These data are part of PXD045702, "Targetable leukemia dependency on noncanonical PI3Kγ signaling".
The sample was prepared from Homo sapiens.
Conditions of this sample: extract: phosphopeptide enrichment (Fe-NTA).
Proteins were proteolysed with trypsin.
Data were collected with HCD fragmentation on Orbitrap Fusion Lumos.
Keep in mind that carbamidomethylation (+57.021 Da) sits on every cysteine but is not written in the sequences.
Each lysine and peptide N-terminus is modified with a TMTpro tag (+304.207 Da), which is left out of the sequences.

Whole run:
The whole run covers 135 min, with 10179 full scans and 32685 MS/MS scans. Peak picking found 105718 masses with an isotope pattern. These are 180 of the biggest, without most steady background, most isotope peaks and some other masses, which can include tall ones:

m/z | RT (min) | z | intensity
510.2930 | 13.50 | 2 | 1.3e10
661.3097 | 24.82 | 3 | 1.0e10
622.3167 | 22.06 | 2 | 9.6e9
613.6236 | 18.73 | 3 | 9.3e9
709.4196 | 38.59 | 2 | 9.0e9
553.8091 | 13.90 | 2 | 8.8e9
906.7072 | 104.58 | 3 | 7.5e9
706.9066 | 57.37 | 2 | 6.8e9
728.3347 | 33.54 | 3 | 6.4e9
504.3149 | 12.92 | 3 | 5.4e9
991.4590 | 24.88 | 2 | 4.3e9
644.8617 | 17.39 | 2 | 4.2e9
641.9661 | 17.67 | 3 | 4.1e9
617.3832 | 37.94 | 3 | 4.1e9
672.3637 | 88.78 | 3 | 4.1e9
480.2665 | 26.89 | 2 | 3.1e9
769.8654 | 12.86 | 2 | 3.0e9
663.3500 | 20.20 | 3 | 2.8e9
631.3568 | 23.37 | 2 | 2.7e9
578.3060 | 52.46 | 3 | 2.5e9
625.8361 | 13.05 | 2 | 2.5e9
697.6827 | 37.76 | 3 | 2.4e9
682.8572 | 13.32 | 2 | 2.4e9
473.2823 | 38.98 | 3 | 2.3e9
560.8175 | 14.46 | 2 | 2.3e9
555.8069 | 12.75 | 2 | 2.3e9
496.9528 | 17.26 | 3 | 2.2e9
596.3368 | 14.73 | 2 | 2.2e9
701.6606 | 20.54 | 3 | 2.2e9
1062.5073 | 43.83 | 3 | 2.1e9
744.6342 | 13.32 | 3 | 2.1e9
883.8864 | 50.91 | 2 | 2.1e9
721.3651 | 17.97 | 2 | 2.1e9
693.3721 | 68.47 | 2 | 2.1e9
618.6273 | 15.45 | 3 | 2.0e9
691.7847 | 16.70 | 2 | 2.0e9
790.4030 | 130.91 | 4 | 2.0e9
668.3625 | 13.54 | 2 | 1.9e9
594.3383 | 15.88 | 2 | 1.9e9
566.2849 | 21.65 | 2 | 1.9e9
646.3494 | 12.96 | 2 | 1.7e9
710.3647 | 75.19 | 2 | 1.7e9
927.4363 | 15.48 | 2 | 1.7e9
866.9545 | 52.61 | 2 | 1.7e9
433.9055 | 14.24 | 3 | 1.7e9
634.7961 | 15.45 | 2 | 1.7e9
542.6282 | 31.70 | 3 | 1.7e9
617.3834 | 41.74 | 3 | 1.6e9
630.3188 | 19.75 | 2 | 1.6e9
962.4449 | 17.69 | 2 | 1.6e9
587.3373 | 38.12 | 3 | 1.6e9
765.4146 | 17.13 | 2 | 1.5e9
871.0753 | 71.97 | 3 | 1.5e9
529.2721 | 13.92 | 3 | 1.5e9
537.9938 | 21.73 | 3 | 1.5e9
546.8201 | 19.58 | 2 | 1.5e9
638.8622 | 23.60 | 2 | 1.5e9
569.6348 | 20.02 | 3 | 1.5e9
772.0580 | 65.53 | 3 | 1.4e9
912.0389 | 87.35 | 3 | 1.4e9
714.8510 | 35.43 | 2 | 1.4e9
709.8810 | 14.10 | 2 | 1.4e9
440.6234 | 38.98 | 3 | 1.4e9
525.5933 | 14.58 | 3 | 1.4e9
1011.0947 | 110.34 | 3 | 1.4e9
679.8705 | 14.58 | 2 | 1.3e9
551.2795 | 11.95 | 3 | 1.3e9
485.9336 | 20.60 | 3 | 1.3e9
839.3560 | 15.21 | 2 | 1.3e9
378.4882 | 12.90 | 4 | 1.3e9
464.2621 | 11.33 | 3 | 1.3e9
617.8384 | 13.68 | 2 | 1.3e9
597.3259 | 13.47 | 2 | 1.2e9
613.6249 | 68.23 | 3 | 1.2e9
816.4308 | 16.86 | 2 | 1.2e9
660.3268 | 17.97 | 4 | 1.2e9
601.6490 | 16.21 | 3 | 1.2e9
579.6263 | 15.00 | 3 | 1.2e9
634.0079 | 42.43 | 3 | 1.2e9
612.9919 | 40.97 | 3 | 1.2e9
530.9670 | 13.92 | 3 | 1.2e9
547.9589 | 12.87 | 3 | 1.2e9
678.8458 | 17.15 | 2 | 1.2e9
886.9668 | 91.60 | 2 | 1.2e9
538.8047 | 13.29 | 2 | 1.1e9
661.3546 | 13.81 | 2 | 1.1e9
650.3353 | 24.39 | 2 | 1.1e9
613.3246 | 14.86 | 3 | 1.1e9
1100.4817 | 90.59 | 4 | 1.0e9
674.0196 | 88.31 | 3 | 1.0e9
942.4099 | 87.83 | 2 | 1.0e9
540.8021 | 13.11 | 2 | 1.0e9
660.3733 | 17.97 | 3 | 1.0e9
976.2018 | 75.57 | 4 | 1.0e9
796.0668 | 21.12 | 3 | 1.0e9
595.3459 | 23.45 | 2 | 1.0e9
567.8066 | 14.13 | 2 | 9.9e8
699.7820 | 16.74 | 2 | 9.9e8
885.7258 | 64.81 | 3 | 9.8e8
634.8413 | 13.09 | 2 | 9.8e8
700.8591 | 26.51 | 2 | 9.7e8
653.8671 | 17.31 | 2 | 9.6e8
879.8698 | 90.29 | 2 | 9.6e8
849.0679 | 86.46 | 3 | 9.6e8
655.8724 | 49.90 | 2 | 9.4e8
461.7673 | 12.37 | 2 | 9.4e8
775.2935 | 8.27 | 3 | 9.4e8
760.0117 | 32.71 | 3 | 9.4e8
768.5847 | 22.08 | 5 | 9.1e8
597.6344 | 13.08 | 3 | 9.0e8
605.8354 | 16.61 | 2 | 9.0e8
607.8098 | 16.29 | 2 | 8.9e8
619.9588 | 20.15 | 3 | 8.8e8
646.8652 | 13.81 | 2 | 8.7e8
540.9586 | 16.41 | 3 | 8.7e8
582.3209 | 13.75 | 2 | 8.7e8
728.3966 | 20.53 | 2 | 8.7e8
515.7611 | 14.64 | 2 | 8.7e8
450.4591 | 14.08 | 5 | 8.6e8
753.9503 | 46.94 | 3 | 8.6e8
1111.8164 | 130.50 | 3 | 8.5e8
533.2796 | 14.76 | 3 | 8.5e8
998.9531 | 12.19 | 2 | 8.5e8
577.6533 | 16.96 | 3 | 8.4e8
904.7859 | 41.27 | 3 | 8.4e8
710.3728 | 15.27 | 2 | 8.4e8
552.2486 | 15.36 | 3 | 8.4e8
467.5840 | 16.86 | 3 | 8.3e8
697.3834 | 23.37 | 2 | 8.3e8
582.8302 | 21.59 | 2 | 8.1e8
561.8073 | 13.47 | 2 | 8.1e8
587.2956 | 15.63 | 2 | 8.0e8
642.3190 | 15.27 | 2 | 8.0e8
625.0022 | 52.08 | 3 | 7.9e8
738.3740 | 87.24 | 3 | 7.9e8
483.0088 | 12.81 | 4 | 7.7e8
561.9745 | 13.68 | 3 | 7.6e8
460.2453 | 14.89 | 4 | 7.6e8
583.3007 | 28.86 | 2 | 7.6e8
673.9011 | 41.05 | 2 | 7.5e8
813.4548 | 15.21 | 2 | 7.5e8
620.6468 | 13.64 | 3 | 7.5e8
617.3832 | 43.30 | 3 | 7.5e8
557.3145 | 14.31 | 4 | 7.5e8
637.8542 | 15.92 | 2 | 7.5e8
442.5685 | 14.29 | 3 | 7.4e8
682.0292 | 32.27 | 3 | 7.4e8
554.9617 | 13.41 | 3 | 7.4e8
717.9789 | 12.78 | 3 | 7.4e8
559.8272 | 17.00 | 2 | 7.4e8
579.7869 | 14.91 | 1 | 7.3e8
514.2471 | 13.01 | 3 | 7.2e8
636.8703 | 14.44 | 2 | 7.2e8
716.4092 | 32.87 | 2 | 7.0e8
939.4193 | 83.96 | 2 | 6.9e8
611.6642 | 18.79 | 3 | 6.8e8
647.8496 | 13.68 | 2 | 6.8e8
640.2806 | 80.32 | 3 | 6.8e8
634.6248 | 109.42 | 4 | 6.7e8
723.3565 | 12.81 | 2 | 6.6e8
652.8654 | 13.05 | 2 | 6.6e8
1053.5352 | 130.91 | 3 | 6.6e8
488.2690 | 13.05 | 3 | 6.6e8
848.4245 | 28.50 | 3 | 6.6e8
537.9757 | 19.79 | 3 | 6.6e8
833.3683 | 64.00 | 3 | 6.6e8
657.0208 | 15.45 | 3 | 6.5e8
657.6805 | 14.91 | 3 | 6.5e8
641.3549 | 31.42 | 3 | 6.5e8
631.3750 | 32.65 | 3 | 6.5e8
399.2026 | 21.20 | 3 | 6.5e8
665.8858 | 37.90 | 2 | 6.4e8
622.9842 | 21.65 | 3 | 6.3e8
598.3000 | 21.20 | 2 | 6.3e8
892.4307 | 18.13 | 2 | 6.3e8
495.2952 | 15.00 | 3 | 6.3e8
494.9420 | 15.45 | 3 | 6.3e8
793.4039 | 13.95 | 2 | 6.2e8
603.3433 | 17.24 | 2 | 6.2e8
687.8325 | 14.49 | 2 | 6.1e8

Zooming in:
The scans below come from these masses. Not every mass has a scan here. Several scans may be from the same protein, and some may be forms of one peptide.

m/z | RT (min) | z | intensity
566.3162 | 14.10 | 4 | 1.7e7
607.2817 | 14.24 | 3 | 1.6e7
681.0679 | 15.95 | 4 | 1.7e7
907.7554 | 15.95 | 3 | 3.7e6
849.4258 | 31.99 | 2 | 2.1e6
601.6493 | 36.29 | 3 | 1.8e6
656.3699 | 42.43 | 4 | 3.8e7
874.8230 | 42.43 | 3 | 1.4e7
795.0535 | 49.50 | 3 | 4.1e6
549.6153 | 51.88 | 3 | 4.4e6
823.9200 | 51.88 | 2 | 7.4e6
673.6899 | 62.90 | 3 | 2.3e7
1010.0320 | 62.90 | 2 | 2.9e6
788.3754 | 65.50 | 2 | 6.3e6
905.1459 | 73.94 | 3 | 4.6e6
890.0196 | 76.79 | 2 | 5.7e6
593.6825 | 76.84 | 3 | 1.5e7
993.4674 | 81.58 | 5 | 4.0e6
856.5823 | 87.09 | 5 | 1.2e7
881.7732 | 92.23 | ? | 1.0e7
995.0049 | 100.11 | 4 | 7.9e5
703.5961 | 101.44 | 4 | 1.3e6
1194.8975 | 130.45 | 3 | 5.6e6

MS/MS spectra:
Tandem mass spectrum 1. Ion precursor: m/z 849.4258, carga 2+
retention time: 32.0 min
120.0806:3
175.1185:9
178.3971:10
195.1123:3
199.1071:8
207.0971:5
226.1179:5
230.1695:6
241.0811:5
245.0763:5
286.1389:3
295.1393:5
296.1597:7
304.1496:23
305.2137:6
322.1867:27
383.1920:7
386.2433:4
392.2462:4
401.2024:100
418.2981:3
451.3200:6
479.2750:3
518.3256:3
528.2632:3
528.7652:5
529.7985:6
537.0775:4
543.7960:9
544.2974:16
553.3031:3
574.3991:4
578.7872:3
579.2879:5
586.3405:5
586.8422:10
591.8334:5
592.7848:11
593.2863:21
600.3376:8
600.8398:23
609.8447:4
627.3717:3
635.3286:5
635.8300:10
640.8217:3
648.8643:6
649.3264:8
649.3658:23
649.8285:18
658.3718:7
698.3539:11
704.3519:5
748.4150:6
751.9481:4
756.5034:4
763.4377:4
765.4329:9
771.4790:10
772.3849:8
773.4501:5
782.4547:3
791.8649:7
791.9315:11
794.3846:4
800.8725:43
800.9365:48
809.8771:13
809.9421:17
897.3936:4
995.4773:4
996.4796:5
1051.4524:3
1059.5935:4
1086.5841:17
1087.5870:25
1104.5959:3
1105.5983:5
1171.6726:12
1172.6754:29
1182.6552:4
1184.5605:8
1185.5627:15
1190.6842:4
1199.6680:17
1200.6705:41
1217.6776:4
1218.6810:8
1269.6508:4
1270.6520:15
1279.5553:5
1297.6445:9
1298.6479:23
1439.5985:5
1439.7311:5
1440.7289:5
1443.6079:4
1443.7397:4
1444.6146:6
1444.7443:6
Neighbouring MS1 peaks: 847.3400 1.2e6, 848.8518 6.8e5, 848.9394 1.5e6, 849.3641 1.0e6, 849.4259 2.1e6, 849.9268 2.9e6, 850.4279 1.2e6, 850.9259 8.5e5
Likeliest peptide: LRQS[Phospho]GEELPPTS (prob. 99%)
Fragment matches: 207.0971 [y2]; 286.1389 [y3-H2O]; 296.1597 [internal-PPT]; 304.1496 [y3]; 305.2137 [intact tag]; 383.1920 [y4-H2O]; 401.2024 [y4]; 418.2981 [b1]; 479.2750 [b6-H3PO4^2+]; 528.2632 [b6^2+]; 543.7960 [b7-H3PO4^2+]; 574.3991 [b2]; 592.7848 [b7^2+]; 600.3376 [b8-H3PO4^2+]; 648.8643 [b9-H3PO4^2+]; 649.3264 [b8^2+]; 771.4790 [b4-H3PO4]; 1086.5841 [b7-H3PO4]; 1184.5605 [b7]; 1199.6680 [b8-H3PO4]; 1269.6508 [a8]; 1297.6445 [b8]

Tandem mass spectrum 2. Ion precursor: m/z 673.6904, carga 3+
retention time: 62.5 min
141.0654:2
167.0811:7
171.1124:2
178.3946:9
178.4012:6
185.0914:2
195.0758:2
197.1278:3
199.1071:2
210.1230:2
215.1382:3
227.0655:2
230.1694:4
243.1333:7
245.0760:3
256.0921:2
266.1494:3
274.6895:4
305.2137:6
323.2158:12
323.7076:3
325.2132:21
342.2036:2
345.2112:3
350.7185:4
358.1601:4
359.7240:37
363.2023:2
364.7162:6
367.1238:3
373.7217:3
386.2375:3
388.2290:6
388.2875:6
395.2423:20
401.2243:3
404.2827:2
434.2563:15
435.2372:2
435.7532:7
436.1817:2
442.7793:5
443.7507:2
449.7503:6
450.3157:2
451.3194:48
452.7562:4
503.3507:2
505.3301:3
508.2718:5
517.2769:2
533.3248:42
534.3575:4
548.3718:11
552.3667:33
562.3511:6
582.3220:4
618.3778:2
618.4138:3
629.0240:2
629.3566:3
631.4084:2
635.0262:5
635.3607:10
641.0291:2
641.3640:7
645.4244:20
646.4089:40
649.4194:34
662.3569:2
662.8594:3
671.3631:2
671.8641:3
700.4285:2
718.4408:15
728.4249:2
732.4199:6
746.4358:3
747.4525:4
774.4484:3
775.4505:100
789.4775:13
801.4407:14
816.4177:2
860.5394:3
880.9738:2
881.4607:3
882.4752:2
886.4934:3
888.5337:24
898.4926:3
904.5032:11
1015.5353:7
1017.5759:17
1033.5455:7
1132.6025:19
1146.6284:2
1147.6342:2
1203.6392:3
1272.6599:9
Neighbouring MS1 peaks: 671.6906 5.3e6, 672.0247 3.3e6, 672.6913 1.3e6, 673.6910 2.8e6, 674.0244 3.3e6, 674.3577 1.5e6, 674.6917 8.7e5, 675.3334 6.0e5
Likeliest peptide: EVIEIEDAS[Phospho]PTK (prob. 99%)
Fragment matches: 171.1124 [internal-PT-CO]; 199.1071 [internal-PT]; 215.1382 [internal-IE-CO]; 227.0655 [internal-ED-H2O]; 243.1333 [internal-IE]; 245.0760 [internal-ED]; 305.2137 [intact tag]; 325.2132 [y3^2+]; 342.2036 [internal-VIE]; 358.1601 [internal-IED]; 359.7240 [y4-H3PO4^2+]; 395.2423 [y5-H3PO4^2+]; 434.2563 [b1]; 451.3194 [y1]; 452.7562 [y6-H3PO4^2+]; 505.3301 [a2]; 517.2769 [y7-H3PO4^2+]; 533.3248 [b2]; 534.3575 [y2-H2O]; 552.3667 [y2]; 618.4138 [a3]; 631.4084 [y3-H2O]; 641.0291 [precursor-H3PO4^3+]; 646.4089 [b3]; 649.4194 [y3]; 718.4408 [y4-H3PO4]; 747.4525 [a4]; 775.4505 [b4]; 789.4775 [y5-H3PO4]; 816.4177 [y4]; 860.5394 [a5]; 888.5337 [b5]; 904.5032 [y6-H3PO4]; 1017.5759 [b6]; 1033.5455 [y7-H3PO4]; 1132.6025 [b7]; 1146.6284 [y8-H3PO4]; 1147.6342 [y8-H3PO4 iso1]; 1203.6392 [b8]; 1272.6599 [b9-H3PO4]

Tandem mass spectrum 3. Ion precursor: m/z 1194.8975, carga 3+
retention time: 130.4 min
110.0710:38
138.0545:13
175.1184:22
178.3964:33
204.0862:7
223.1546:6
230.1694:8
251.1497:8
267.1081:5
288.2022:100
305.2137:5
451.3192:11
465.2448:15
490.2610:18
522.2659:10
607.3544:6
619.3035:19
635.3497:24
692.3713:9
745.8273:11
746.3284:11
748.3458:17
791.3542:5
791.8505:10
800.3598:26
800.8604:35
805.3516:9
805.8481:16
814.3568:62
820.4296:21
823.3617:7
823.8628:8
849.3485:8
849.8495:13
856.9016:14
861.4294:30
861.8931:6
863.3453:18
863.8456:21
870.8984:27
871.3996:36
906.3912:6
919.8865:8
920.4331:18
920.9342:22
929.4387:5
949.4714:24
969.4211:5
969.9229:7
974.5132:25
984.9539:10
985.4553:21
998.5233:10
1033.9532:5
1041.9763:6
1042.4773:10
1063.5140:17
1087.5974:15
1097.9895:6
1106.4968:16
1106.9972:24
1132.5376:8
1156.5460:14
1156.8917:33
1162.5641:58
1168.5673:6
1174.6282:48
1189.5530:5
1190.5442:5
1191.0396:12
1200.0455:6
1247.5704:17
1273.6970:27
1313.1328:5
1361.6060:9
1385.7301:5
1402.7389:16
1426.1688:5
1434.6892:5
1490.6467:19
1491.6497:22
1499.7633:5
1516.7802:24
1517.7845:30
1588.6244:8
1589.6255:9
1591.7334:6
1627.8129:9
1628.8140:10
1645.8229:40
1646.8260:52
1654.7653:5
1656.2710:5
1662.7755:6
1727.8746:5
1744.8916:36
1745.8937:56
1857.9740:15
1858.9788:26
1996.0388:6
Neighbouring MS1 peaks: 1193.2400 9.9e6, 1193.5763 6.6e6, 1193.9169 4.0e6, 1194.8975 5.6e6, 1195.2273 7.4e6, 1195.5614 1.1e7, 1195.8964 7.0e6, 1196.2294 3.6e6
Likeliest peptide: CGLGQENS[Phospho]DNEHLVENEVSLLLEESDLR (prob. 99%)
Fragment matches: 110.0710 [imm. H]; 175.1184 [y1]; 223.1546 [internal-HL-CO]; 251.1497 [internal-HL]; 267.1081 [internal-EH]; 288.2022 [y2]; 305.2137 [intact tag]; 465.2448 [b1]; 490.2610 [y4]; 522.2659 [b2]; 607.3544 [a3]; 619.3035 [y5]; 635.3497 [b3]; 692.3713 [b4]; 748.3458 [y6]; 814.3568 [b12-H3PO4^2+]; 820.4296 [b5]; 861.4294 [y7]; 863.3453 [b12^2+]; 863.8456 [b12^2+ iso1]; 870.8984 [b13-H3PO4^2+]; 871.3996 [b13-H3PO4^2+ iso1]; 919.8865 [b13^2+]; 920.4331 [b14-H3PO4^2+]; 920.9342 [b14-H3PO4^2+ iso1]; 949.4714 [b6]; 969.4211 [b14^2+]; 969.9229 [b14^2+ iso1]; 974.5132 [y8]; 984.9539 [b15-H3PO4^2+]; 985.4553 [b15-H3PO4^2+ iso1]; 1041.9763 [b16-H3PO4^2+]; 1042.4773 [b16-H3PO4^2+ iso1]; 1063.5140 [b7]; 1087.5974 [y9]; 1106.4968 [b17-H3PO4^2+]; 1106.9972 [b17-H3PO4^2+ iso1]; 1132.5376 [b8-H3PO4]; 1168.5673 [y20-NH3^2+]; 1174.6282 [y10]; 1247.5704 [b9-H3PO4]; 1273.6970 [y11]; 1402.7389 [y12]; 1490.6467 [b11-H3PO4]; 1491.6497 [b11-H3PO4 iso1]; 1499.7633 [y13-NH3]; 1516.7802 [y13]; 1517.7845 [y13 iso1]; 1588.6244 [b11]; 1589.6255 [b11 iso1]; 1627.8129 [y14-H2O]; 1628.8140 [y14-H2O iso1]; 1645.8229 [y14]; 1646.8260 [y14 iso1]; 1727.8746 [y15-NH3]; 1744.8916 [y15]; 1745.8937 [y15 iso1]; 1857.9740 [y16]; 1858.9788 [y16 iso1]

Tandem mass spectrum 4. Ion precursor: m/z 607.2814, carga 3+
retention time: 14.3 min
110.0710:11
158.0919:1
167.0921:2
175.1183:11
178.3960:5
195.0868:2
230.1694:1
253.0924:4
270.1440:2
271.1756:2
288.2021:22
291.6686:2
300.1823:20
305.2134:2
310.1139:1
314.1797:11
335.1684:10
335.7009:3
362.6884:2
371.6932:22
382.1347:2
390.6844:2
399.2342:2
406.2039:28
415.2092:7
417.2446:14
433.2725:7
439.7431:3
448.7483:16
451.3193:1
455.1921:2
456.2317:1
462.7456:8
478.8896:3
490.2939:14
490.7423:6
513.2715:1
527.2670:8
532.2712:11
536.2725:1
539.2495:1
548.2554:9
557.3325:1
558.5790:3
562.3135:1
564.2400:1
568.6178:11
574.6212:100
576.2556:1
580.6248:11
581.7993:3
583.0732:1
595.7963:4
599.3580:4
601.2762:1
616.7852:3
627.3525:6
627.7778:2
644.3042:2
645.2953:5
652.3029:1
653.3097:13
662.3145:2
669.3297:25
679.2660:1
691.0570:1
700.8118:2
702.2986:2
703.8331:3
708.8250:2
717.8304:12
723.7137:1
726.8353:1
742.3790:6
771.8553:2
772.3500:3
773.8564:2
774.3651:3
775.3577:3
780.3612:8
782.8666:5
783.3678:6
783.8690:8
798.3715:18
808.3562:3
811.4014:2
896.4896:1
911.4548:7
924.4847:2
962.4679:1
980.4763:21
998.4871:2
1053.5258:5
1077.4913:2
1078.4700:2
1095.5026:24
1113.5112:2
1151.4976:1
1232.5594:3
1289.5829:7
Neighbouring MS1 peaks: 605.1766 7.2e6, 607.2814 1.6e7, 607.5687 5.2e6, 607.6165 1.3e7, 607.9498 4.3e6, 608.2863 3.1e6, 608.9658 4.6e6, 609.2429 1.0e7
Likeliest peptide: QGHDS[Phospho]LEHDELR (prob. 99%)
Fragment matches: 110.0710 [imm. H]; 158.0919 [y1-NH3]; 167.0921 [internal-GH-CO]; 175.1183 [y1]; 195.0868 [internal-GH]; 253.0924 [internal-HD]; 271.1756 [y2-NH3]; 288.2021 [y2]; 305.2134 [intact tag]; 310.1139 [internal-GHD]; 314.1797 [b3^2+]; 335.1684 [y5^2+]; 362.6884 [b4-H2O^2+]; 371.6932 [b4^2+]; 382.1347 [internal-EHD]; 390.6844 [y6-H2O^2+]; 399.2342 [y3-H2O]; 406.2039 [b5-H3PO4^2+]; 417.2446 [y3]; 433.2725 [b1]; 455.1921 [b5^2+]; 456.2317 [y7^2+]; 462.7456 [b6-H3PO4^2+]; 490.2939 [b2]; 490.7423 [y8-H3PO4^2+]; 527.2670 [b7-H3PO4^2+]; 532.2712 [y4]; 548.2554 [y9-H3PO4^2+]; 574.6212 [precursor-H3PO4^3+]; 576.2556 [b7^2+]; 595.7963 [b8-H3PO4^2+]; 599.3580 [a3]; 601.2762 [precursor-H2O^3+]; 616.7852 [y10-H3PO4^2+]; 627.3525 [b3]; 645.2953 [y11-H3PO4^2+]; 652.3029 [y5-NH3]; 653.3097 [b9-H3PO4^2+]; 669.3297 [y5]; 702.2986 [b9^2+]; 717.8304 [b10-H3PO4^2+]; 742.3790 [b4]; 774.3651 [b11-H3PO4^2+]; 780.3612 [y6-H2O]; 798.3715 [y6]; 811.4014 [b5-H3PO4]; 911.4548 [y7]; 924.4847 [b6-H3PO4]; 980.4763 [y8-H3PO4]; 1053.5258 [b7-H3PO4]; 1095.5026 [y9-H3PO4]; 1151.4976 [b7]; 1232.5594 [y10-H3PO4]; 1289.5829 [y11-H3PO4]

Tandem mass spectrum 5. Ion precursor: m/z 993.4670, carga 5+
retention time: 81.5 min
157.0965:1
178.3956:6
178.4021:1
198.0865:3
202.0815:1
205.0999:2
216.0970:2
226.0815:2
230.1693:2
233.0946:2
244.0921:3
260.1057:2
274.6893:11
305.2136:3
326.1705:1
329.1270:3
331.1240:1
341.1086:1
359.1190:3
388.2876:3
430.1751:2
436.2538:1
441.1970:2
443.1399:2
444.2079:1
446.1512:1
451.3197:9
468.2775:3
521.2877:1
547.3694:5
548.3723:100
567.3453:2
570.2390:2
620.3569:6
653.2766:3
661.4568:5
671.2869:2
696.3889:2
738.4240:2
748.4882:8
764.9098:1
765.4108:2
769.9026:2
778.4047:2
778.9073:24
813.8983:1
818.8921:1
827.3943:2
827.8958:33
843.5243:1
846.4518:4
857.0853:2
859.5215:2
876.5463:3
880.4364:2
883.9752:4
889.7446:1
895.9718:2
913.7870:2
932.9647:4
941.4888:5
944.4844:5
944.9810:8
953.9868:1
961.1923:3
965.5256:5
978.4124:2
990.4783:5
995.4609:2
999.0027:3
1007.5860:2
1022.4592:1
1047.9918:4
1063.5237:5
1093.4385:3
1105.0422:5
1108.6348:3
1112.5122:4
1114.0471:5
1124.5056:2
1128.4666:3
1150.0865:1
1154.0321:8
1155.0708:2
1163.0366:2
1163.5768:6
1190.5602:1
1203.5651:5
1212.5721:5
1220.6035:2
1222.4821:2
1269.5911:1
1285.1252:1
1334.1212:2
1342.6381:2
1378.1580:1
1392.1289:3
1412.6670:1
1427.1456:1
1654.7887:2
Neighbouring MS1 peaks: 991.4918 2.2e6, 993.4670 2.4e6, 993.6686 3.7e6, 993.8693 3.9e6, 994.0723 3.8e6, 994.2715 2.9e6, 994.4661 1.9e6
Likeliest peptide: YVES[Phospho]DDEKPLDDETVNEDASNENSENDITMQSLPK (prob. 99%)
Fragment matches: 198.0865 [internal-QS-H2O]; 202.0815 [internal-SN]; 205.0999 [internal-TM-CO]; 216.0970 [internal-QS]; 226.0815 [internal-NE-H2O]; 233.0946 [internal-TM]; 244.0921 [internal-NE]; 260.1057 [internal-MQ]; 274.6893 [y2^2+]; 305.2136 [intact tag]; 326.1705 [internal-PLD]; 331.1240 [internal-SNE]; 341.1086 [internal-NED-H2O]; 359.1190 [internal-NED]; 441.1970 [internal-PLDD]; 444.2079 [internal-ETVN]; 446.1512 [internal-SEND]; 451.3197 [y1]; 468.2775 [b1]; 548.3723 [y2]; 567.3453 [b2]; 570.2390 [internal-PLDDE]; 661.4568 [y3]; 671.2869 [internal-PLDDET]; 696.3889 [b3]; 748.4882 [y4]; 765.4108 [b4-H3PO4]; 778.9073 [b8-H3PO4^2+]; 818.8921 [b8-H2O^2+]; 827.8958 [b8^2+]; 859.5215 [y5-NH3]; 876.5463 [y5]; 880.4364 [b5-H3PO4]; 883.9752 [b10-H3PO4^2+]; 932.9647 [b10^2+]; 941.4888 [b11-H3PO4^2+]; 978.4124 [b5]; 990.4783 [b11^2+]; 995.4609 [b6-H3PO4]; 999.0027 [b12-H3PO4^2+]; 1007.5860 [y6]; 1047.9918 [b12^2+]; 1063.5237 [b13-H3PO4^2+]; 1093.4385 [b6]; 1108.6348 [y7]; 1112.5122 [b13^2+]; 1114.0471 [b14-H3PO4^2+]; 1124.5056 [b7-H3PO4]; 1154.0321 [b14-H2O^2+]; 1163.0366 [b14^2+]; 1163.5768 [b15-H3PO4^2+]; 1203.5651 [b15-H2O^2+]; 1212.5721 [b15^2+]; 1220.6035 [b16-H3PO4^2+]; 1222.4821 [b7]; 1269.5911 [b16^2+]; 1285.1252 [b17-H3PO4^2+]; 1334.1212 [b17^2+]; 1342.6381 [b18-H3PO4^2+]; 1378.1580 [b19-H3PO4^2+]; 1427.1456 [b19^2+]; 1654.7887 [b8]

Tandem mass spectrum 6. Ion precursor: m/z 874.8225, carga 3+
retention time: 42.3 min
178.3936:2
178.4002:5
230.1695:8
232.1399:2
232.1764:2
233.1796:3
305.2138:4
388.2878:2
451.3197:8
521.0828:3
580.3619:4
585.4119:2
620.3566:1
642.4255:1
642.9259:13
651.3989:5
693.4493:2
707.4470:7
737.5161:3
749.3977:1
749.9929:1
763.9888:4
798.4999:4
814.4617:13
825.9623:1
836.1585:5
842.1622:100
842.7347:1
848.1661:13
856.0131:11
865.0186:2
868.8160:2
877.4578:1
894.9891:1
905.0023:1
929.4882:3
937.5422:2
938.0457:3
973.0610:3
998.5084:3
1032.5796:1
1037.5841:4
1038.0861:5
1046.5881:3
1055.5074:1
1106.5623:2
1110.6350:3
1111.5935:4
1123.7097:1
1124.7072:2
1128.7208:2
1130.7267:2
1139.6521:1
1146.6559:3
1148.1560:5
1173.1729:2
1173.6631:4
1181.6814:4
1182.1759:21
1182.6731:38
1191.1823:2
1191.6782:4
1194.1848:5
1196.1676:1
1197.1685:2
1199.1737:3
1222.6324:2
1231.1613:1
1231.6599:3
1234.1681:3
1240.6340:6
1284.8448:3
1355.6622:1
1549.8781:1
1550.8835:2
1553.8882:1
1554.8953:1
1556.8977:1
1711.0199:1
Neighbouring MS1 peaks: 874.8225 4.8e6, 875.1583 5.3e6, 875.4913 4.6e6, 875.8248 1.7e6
Likeliest peptide: KKDELS[Phospho]DYAEK (prob. 99%)
Fragment matches: 305.2138 [intact tag]; 451.3197 [y1]; 580.3619 [y2]; 585.4119 [b2^2+]; 642.9259 [b3^2+]; 651.3989 [y3]; 707.4470 [b4^2+]; 737.5161 [b1]; 763.9888 [b5^2+]; 798.4999 [b6-H3PO4^2+]; 814.4617 [y4]; 842.1622 [precursor-H3PO4^3+]; 856.0131 [b7-H3PO4^2+]; 868.8160 [precursor-H2O^3+]; 905.0023 [b7^2+]; 929.4882 [y5]; 937.5422 [b8-H3PO4^2+]; 938.0457 [b8-H3PO4^2+ iso1]; 973.0610 [b9-H3PO4^2+]; 998.5084 [y6-H3PO4]; 1037.5841 [b10-H3PO4^2+]; 1038.0861 [b10-H3PO4^2+ iso1]; 1111.5935 [y7-H3PO4]; 1240.6340 [y8-H3PO4]; 1284.8448 [b3]; 1355.6622 [y9-H3PO4]; 1711.0199 [b7-H3PO4]

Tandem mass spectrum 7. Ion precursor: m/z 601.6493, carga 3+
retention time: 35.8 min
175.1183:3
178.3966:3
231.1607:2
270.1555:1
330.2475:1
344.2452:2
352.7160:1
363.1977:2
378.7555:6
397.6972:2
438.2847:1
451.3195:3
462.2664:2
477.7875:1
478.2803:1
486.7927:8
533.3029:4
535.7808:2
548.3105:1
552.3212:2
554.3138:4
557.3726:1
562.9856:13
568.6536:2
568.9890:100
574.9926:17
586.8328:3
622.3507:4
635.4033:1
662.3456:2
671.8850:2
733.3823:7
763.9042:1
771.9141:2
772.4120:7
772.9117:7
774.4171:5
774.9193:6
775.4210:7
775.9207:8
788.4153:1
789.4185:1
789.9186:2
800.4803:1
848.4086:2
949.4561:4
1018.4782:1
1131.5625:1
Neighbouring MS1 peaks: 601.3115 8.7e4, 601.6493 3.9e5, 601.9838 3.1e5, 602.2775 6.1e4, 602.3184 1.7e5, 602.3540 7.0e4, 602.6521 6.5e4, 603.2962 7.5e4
Likeliest peptide: RLLS[Phospho]TDAEAVSTR (prob. 99%)
Fragment matches: 175.1183 [y1]; 231.1607 [b1^2+]; 344.2452 [b3^2+]; 363.1977 [y3]; 378.7555 [b4-H3PO4^2+]; 462.2664 [y4]; 486.7927 [b6-H3PO4^2+]; 533.3029 [y5]; 535.7808 [b6^2+]; 557.3726 [b2-NH3]; 568.9890 [precursor-H3PO4^3+]; 586.8328 [b8-H3PO4^2+]; 622.3507 [b9-H3PO4^2+]; 662.3456 [y6]; 671.8850 [b10-H3PO4^2+]; 733.3823 [y7]; 848.4086 [y8]; 949.4561 [y9]; 1018.4782 [y10-H3PO4]; 1131.5625 [y11-H3PO4]

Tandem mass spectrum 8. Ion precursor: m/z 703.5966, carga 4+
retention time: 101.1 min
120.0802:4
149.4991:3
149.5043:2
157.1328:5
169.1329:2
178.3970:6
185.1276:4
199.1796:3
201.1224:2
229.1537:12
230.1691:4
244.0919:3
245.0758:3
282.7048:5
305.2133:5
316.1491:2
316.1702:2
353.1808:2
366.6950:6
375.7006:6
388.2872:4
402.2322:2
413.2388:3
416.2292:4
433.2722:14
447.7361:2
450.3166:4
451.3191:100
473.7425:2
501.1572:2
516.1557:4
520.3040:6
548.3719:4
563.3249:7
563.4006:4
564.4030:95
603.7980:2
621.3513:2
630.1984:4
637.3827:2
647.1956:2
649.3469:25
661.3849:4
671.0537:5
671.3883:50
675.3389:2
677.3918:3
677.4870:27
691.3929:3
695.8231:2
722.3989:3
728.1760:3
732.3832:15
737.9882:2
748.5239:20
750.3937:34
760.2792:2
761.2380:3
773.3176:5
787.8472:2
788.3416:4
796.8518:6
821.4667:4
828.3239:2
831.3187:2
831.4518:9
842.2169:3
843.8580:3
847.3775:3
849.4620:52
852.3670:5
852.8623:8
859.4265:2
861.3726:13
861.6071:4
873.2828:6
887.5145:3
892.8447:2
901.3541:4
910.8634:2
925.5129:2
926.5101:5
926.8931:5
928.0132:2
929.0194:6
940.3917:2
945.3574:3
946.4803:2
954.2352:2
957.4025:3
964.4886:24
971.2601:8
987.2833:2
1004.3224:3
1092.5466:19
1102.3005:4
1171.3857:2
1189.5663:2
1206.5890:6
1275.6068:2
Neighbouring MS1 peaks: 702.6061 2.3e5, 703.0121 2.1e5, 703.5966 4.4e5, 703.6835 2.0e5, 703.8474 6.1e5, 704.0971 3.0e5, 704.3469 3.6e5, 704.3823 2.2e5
Likeliest peptide: QSETVDQNS[Phospho]DSDEMLAILK (prob. 75%); or QSETVDQNSDS[Phospho]DEMLAILK (prob. 20%)
The peaks do not settle the modification site.
Fragment matches (top candidate): 157.1328 [internal-LA-CO]; 185.1276 [internal-LA]; 201.1224 [internal-TV]; 244.0919 [internal-DQ]; 245.0758 [internal-DE]; 282.7048 [y2^2+]; 305.2133 [intact tag]; 316.1491 [internal-TVD]; 316.1702 [internal-MLA]; 433.2722 [b1]; 451.3191 [y1]; 520.3040 [b2]; 564.4030 [y2]; 621.3513 [a3]; 649.3469 [b3]; 677.4870 [y3]; 722.3989 [a4]; 732.3832 [b4-H2O]; 748.5239 [y4]; 750.3937 [b4]; 821.4667 [a5]; 831.4518 [b5-H2O]; 849.4620 [b5]; 861.6071 [y5]; 946.4803 [b6-H2O]; 964.4886 [b6]; 1092.5466 [b7]; 1189.5663 [b8-NH3]; 1206.5890 [b8]; 1275.6068 [b9-H3PO4]

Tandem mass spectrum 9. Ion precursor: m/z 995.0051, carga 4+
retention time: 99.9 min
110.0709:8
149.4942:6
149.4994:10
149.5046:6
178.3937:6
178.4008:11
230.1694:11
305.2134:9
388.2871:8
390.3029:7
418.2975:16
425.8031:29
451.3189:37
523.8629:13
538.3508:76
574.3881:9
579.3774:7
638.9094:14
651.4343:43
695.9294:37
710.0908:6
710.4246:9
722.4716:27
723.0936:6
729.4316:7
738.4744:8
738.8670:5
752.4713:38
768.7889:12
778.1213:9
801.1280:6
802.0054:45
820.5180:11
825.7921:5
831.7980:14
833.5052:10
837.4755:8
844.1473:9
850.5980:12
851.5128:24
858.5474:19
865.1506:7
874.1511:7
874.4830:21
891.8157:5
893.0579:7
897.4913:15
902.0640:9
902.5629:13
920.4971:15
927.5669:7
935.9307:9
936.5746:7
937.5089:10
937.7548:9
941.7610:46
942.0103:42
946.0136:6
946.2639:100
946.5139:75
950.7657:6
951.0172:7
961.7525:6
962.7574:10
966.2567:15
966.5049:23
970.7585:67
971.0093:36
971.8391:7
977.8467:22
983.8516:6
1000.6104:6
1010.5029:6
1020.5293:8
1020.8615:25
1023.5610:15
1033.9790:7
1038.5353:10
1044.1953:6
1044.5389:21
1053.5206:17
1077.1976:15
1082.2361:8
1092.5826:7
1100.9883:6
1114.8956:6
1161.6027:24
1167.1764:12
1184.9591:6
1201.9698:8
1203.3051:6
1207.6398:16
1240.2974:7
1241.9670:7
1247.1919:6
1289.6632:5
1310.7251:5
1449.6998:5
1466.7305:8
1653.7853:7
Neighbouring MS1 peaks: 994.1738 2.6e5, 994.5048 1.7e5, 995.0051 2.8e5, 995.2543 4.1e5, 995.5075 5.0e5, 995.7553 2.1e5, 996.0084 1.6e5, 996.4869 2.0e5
Likeliest peptide: IKPVTENLVLSSHTGFCQS[Phospho]S[Phospho]GDEALSK (prob. 30%); or IKPVTENLVLSS[Phospho]HTGFCQSS[Phospho]GDEALSK (prob. 20%); or IKPVTENLVLS[Phospho]SHTGFCQSS[Phospho]GDEALSK (prob. 20%); or IKPVTENLVLSS[Phospho]HTGFCQS[Phospho]SGDEALSK (prob. 5%)
The peaks do not settle the modification site.
Fragment matches (top candidate): 110.0709 [imm. H]; 305.2134 [intact tag]; 390.3029 [a1]; 418.2975 [b1]; 425.8031 [b2^2+]; 451.3189 [y1]; 523.8629 [b4^2+]; 538.3508 [y2]; 574.3881 [b5^2+]; 638.9094 [b6^2+]; 651.4343 [y3]; 695.9294 [b7^2+]; 710.0908 [b14^3+]; 710.4246 [b14^3+ iso1]; 722.4716 [y4]; 752.4713 [b8^2+]; 778.1213 [b16^3+]; 802.0054 [b9^2+]; 833.5052 [y5-H2O]; 850.5980 [b2]; 851.5128 [y5]; 858.5474 [b10^2+]; 874.1511 [b18^3+]; 893.0579 [b11-H2O^2+]; 902.0640 [b11^2+]; 902.5629 [b11^2+ iso1]; 936.5746 [b12-H2O^2+]; 1023.5610 [y7]; 1092.5826 [y8-H3PO4]; 1310.7251 [b18^2+]

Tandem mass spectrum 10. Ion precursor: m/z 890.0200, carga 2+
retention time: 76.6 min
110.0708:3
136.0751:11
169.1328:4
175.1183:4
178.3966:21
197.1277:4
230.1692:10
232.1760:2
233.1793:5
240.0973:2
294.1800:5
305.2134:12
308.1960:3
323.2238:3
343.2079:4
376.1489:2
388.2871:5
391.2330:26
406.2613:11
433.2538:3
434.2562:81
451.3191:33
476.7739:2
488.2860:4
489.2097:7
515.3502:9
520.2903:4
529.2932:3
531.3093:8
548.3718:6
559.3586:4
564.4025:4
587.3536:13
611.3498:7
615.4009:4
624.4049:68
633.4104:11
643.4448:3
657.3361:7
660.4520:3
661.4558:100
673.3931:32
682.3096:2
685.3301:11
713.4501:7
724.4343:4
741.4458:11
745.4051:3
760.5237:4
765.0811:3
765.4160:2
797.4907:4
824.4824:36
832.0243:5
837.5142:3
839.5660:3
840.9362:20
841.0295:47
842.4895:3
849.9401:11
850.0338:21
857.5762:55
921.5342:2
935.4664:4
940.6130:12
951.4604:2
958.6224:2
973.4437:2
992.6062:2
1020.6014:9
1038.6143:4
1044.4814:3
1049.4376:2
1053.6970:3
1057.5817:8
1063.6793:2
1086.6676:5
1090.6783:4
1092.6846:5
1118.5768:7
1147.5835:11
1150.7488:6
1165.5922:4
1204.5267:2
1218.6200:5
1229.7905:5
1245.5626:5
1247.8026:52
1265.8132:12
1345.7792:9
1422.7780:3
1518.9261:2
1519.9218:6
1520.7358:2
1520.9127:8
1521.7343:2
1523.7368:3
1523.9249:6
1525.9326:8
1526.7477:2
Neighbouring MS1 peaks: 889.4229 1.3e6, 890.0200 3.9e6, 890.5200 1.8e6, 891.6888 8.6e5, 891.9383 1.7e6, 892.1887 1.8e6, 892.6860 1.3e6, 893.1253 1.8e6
Likeliest peptide: EPPLT[Phospho]PVPLK (prob. 99%)
Fragment matches: 169.1328 [internal-PV-CO]; 197.1277 [internal-PV]; 294.1800 [internal-PVP]; 305.2134 [intact tag]; 308.1960 [internal-PPL]; 406.2613 [a1]; 434.2562 [b1]; 451.3191 [y1]; 489.2097 [internal-PPLT[Phospho]]; 531.3093 [b2]; 564.4025 [y2]; 624.4049 [y9-H3PO4^2+]; 643.4448 [y3-H2O]; 661.4558 [y3]; 673.3931 [y9^2+]; 685.3301 [internal-PPLT[Phospho]PV]; 713.4501 [a4]; 741.4458 [b4]; 760.5237 [y4]; 824.4824 [b5-H3PO4]; 841.0295 [precursor-H3PO4^2+]; 857.5762 [y5]; 921.5342 [b6-H3PO4]; 940.6130 [y6-H3PO4]; 1020.6014 [b7-H3PO4]; 1053.6970 [y7-H3PO4]; 1118.5768 [b7]; 1150.7488 [y8-H3PO4]; 1247.8026 [y9-H3PO4]; 1345.7792 [y9]

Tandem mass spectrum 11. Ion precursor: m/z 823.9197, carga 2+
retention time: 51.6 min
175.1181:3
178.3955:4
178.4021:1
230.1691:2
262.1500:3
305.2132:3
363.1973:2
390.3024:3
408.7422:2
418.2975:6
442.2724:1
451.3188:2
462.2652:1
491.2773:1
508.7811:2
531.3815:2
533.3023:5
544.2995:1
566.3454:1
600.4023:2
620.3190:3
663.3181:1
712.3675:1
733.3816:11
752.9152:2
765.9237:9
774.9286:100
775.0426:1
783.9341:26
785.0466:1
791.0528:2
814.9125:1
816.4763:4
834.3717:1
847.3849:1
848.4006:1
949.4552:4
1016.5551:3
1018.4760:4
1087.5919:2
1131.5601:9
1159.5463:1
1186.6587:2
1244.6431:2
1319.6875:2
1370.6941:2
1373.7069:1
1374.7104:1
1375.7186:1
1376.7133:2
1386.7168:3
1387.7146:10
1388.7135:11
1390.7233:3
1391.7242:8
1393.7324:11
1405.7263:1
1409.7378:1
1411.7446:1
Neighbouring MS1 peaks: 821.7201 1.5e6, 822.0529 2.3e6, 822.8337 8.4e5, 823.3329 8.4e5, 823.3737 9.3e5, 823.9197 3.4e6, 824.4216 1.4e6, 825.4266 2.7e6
Compared with scan 7, the neutral mass is about 156.10 Da lighter. Recurring here: scan 7's y1, y3, y4, y5, y7, y8 and y9.
Likeliest peptide: LLS[Phospho]TDAEAVSTR (prob. 98%)
Fragment matches: 175.1181 [y1]; 305.2132 [intact tag]; 363.1973 [y3]; 390.3024 [a1]; 418.2975 [b1]; 462.2652 [y4]; 531.3815 [b2]; 533.3023 [y5]; 600.4023 [b3-H3PO4]; 733.3816 [y7]; 774.9286 [precursor-H3PO4^2+]; 814.9125 [precursor-H2O^2+]; 816.4763 [b5-H3PO4]; 848.4006 [y8]; 949.4552 [y9]; 1016.5551 [b7-H3PO4]; 1018.4760 [y10-H3PO4]; 1087.5919 [b8-H3PO4]; 1131.5601 [y11-H3PO4]; 1186.6587 [b9-H3PO4]

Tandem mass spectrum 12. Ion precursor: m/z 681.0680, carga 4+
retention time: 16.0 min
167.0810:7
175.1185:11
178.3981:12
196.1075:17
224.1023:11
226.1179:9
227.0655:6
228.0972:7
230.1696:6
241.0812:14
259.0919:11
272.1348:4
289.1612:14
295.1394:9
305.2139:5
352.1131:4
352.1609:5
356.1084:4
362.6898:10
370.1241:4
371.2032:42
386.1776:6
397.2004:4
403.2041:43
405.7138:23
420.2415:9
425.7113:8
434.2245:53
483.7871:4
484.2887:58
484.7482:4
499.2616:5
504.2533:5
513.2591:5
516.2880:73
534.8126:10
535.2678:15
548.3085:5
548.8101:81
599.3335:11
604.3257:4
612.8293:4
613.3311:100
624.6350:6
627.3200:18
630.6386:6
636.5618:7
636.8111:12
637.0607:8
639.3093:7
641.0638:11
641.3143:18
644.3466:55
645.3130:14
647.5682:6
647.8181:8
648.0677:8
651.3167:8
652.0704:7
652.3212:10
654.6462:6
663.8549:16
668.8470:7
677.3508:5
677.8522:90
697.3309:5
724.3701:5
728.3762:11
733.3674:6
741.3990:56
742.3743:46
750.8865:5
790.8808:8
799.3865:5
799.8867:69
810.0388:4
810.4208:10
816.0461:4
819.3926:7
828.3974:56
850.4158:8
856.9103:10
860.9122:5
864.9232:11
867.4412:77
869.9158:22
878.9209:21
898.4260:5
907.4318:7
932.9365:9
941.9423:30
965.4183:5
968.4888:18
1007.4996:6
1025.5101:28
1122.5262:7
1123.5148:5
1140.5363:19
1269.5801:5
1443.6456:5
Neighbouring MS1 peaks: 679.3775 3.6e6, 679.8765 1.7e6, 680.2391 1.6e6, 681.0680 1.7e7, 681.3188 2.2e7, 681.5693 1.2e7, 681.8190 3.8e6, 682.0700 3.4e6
Likeliest peptide: DDKEEEEDGTGS[Phospho]PQLNNR (prob. 99%)
Fragment matches: 175.1185 [y1]; 226.1179 [internal-PQ]; 241.0812 [internal-EE-H2O]; 259.0919 [internal-EE]; 272.1348 [y2-NH3]; 289.1612 [y2]; 305.2139 [intact tag]; 362.6898 [y6-NH3^2+]; 371.2032 [y6^2+]; 386.1776 [y3-NH3]; 403.2041 [y3]; 405.7138 [y7-H3PO4^2+]; 420.2415 [b1]; 434.2245 [y8-H3PO4^2+]; 484.2887 [b3^2+]; 484.7482 [y9-H3PO4^2+]; 499.2616 [y4-NH3]; 513.2591 [y10-H3PO4^2+]; 516.2880 [y4]; 535.2678 [b2]; 548.8101 [b4^2+]; 604.3257 [b5-H2O^2+]; 613.3311 [b5^2+]; 627.3200 [y5-NH3]; 644.3466 [y5]; 668.8470 [b6-H2O^2+]; 677.8522 [b6^2+]; 724.3701 [y6-NH3]; 733.3674 [b7-H2O^2+]; 741.3990 [y6]; 742.3743 [b7^2+]; 790.8808 [b8-H2O^2+]; 799.8867 [b8^2+]; 810.4208 [y7-H3PO4]; 819.3926 [b9-H2O^2+]; 828.3974 [b9^2+]; 867.4412 [y8-H3PO4]; 869.9158 [b10-H2O^2+]; 878.9209 [b10^2+]; 898.4260 [b11-H2O^2+]; 907.4318 [b11^2+]; 941.9423 [b12-H3PO4^2+]; 965.4183 [y8]; 968.4888 [y9-H3PO4]; 1025.5101 [y10-H3PO4]; 1140.5363 [y11-H3PO4]; 1269.5801 [y12-H3PO4]

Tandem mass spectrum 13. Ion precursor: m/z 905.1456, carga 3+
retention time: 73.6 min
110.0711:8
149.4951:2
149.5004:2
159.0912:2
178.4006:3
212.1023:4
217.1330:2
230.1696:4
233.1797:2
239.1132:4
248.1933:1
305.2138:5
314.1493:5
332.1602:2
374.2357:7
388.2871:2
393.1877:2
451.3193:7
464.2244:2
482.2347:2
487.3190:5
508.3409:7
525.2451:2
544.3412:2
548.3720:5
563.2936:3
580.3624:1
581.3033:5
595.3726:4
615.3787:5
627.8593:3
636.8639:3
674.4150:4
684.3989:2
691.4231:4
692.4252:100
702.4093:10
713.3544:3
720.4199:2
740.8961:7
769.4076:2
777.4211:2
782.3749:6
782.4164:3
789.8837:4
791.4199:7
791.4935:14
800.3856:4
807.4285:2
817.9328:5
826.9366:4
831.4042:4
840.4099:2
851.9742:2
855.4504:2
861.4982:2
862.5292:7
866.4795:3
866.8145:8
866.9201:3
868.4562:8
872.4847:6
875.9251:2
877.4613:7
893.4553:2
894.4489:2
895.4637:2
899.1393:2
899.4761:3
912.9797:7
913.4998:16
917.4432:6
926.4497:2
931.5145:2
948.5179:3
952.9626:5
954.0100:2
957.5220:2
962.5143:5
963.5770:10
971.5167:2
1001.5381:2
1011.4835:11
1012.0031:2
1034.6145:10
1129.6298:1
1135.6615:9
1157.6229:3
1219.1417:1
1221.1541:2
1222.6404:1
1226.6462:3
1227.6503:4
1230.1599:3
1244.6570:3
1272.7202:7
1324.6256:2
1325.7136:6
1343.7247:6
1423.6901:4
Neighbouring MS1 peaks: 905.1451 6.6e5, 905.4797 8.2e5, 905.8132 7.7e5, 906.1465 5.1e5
Likeliest peptide: S[Phospho]IGASPNPFSVHTATAVPSGK (prob. 99%)
Fragment matches: 110.0711 [imm. H]; 212.1023 [internal-PN]; 239.1132 [internal-HT]; 305.2138 [intact tag]; 314.1493 [internal-PFS-H2O]; 332.1602 [internal-PFS]; 451.3193 [y1]; 487.3190 [b2-H3PO4]; 508.3409 [y2]; 544.3412 [b3-H3PO4]; 595.3726 [y3]; 615.3787 [b4-H3PO4]; 627.8593 [y10-H2O^2+]; 636.8639 [y10^2+]; 674.4150 [y4-H2O]; 692.4252 [y4]; 702.4093 [b5-H3PO4]; 713.3544 [b4]; 740.8961 [b12-H3PO4^2+]; 782.3749 [b5-H2O]; 789.8837 [b12^2+]; 791.4199 [b13-H3PO4^2+]; 791.4935 [y5]; 800.3856 [b5]; 826.9366 [b14-H3PO4^2+]; 831.4042 [b13-H2O^2+]; 840.4099 [b13^2+]; 851.9742 [y14^2+]; 862.5292 [y6]; 866.9201 [b14-H2O^2+]; 872.4847 [precursor-H3PO4^3+]; 875.9251 [b14^2+]; 877.4613 [b15-H3PO4^2+]; 899.1393 [precursor-H2O^3+]; 899.4761 [precursor-NH3^3+]; 912.9797 [b16-H3PO4^2+]; 913.4998 [b7-H3PO4]; 917.4432 [b15-H2O^2+]; 926.4497 [b15^2+]; 948.5179 [y16-H2O^2+]; 952.9626 [b16-H2O^2+]; 957.5220 [y16^2+]; 962.5143 [b17-H3PO4^2+]; 963.5770 [y7]; 1011.4835 [b7]; 1034.6145 [y8]; 1135.6615 [y9]; 1157.6229 [b9-H3PO4]; 1244.6570 [b10-H3PO4]; 1272.7202 [y10]; 1324.6256 [b10-H2O]; 1343.7247 [b11-H3PO4]; 1423.6901 [b11-H2O]

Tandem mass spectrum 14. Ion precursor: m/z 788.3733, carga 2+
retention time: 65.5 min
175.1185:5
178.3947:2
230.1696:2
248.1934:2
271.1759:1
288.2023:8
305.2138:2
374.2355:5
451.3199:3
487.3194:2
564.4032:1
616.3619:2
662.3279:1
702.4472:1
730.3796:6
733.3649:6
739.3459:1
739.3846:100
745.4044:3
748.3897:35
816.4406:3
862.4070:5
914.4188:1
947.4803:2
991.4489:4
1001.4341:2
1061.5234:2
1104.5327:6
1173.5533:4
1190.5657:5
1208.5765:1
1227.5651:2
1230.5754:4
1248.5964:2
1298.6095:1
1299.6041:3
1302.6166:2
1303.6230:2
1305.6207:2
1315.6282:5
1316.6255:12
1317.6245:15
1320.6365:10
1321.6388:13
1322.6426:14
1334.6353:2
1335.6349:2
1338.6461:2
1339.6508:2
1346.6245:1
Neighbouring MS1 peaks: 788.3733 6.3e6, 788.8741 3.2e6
Likeliest peptide: S[Phospho]IEEAMNEIR (prob. 99%)
Fragment matches: 175.1185 [y1]; 271.1759 [y2-NH3]; 288.2023 [y2]; 305.2138 [intact tag]; 487.3194 [b2-H3PO4]; 616.3619 [b3-H3PO4]; 662.3279 [y5]; 733.3649 [y6]; 739.3846 [precursor-H3PO4^2+]; 745.4044 [b4-H3PO4]; 816.4406 [b5-H3PO4]; 862.4070 [y7]; 914.4188 [b5]; 947.4803 [b6-H3PO4]; 991.4489 [y8]; 1061.5234 [b7-H3PO4]; 1104.5327 [y9]; 1190.5657 [b8-H3PO4]

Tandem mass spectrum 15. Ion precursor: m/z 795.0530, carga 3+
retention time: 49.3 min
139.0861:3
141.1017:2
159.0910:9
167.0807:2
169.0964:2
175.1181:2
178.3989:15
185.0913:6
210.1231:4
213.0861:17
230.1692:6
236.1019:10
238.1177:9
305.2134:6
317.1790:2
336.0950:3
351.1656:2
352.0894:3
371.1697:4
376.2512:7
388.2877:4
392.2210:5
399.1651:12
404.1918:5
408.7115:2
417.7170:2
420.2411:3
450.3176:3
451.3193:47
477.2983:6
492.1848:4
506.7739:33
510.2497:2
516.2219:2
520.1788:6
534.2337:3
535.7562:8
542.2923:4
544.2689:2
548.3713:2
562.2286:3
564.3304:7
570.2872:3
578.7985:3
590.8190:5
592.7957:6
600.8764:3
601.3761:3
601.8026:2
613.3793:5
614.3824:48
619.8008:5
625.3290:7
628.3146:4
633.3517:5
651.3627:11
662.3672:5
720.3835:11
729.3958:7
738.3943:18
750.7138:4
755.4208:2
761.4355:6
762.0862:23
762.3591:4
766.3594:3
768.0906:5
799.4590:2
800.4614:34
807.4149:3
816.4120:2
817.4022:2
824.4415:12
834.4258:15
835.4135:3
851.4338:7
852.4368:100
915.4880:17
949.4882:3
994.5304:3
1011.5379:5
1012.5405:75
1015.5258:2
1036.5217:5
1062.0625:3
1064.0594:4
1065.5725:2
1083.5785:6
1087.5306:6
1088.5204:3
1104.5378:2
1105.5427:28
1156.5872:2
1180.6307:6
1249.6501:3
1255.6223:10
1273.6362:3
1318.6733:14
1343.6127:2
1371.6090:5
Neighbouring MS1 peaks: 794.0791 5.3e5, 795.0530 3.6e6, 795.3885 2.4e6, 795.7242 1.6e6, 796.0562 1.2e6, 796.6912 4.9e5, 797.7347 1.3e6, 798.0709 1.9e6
Likeliest peptide: ATSSSNPSS[Phospho]PAPDWYK (prob. 99%)
Fragment matches: 141.1017 [internal-PA-CO]; 159.0910 [imm. W]; 167.0807 [internal-PS-H2O]; 169.0964 [internal-PA]; 185.0913 [internal-PS]; 213.0861 [internal-PD]; 305.2134 [intact tag]; 336.0950 [internal-S[Phospho]PA]; 352.0894 [internal-PSS[Phospho]]; 376.2512 [b1]; 392.2210 [y3-NH3^2+]; 399.1651 [internal-PDW]; 451.3193 [y1]; 477.2983 [b2]; 506.7739 [y5^2+]; 520.1788 [internal-PSS[Phospho]PA]; 542.2923 [y6^2+]; 562.2286 [internal-PDWY]; 564.3304 [b3]; 590.8190 [y7^2+]; 614.3824 [y2]; 625.3290 [y8-H3PO4^2+]; 633.3517 [b4-H2O]; 651.3627 [b4]; 720.3835 [b5-H2O]; 738.3943 [b5]; 766.3594 [y10^2+]; 800.4614 [y3]; 824.4415 [a6]; 834.4258 [b6-H2O]; 835.4135 [b6-NH3]; 852.4368 [b6]; 915.4880 [y4]; 949.4882 [b7]; 994.5304 [y5-H2O]; 1012.5405 [y5]; 1036.5217 [b8]; 1065.5725 [y6-H2O]; 1083.5785 [y6]; 1105.5427 [b9-H3PO4]; 1180.6307 [y7]; 1249.6501 [y8-H3PO4]; 1273.6362 [b11-H3PO4]; 1343.6127 [a11]; 1371.6090 [b11]

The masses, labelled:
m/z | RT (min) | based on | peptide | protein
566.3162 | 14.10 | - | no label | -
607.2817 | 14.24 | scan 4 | QGHDS[Phospho]LEHDELR | TAF7
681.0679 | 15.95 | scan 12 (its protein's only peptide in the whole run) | DDKEEEEDGTGS[Phospho]PQLNNR | ARRB1 (rests on one peptide)
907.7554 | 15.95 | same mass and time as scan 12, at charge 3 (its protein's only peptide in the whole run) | DDKEEEEDGTGS[Phospho]PQLNNR | ARRB1 (rests on one peptide)
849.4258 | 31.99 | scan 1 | LRQS[Phospho]GEELPPTS | SPAG7
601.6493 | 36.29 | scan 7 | RLLS[Phospho]TDAEAVSTR | TAF7
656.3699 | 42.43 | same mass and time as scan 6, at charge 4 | KKDELS[Phospho]DYAEK | ATRX
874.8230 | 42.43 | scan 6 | KKDELS[Phospho]DYAEK | ATRX
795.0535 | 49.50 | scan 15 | ATSSSNPSS[Phospho]PAPDWYK | ATRX
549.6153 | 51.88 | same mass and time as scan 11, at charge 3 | LLS[Phospho]TDAEAVSTR | TAF7
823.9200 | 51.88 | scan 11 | LLS[Phospho]TDAEAVSTR | TAF7
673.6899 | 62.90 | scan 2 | EVIEIEDAS[Phospho]PTK | ATRX
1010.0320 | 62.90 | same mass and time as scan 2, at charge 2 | EVIEIEDAS[Phospho]PTK | ATRX
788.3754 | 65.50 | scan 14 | S[Phospho]IEEAMNEIR | SPAG7
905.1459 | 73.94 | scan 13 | S[Phospho]IGASPNPFSVHTATAVPSGK | POLA1
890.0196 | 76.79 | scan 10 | EPPLT[Phospho]PVPLK | POLA1
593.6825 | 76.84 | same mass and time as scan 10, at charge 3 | EPPLT[Phospho]PVPLK | POLA1
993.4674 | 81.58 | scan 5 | YVES[Phospho]DDEKPLDDETVNEDASNENSENDITMQSLPK | ATRX
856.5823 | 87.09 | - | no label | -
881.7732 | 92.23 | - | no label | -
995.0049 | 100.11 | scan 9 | IKPVTENLVLSSHTGFCQS[Phospho]S[Phospho]GDEALSK (only a guess) | ATRX, if the peptide is right
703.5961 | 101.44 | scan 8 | QSETVDQNS[Phospho]DSDEMLAILK (site uncertain) | ATRX
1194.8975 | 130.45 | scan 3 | CGLGQENS[Phospho]DNEHLVENEVSLLLEESDLR | ATRX

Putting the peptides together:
- Scans 1 and 14: 2 peptides of Sperm-associated antigen 7 (SPAG7, O75391). These scans cover residues 202-211 and 216-227 of its 227 residues.
- Scans 2, 3, 5, 6, 8 and 15: 6 peptides of Transcriptional regulator ATRX (ATRX, P46100). These scans cover residues 89-123, 627-654, 721-739, 1056-1066, 1519-1530 and 1988-2003 of its 2492 residues. Scan 9 may belong here too.
- Scans 4, 7 and 11: 3 peptides of Transcription initiation factor TFIID subunit 7 (TAF7, Q15545). These scans cover residues 168-180 and 209-220 of its 349 residues.
- Scans 10 and 13: 2 peptides of DNA polymerase alpha catalytic subunit (POLA1, P09884). These scans cover residues 186-206 and 215-224 of its 1462 residues.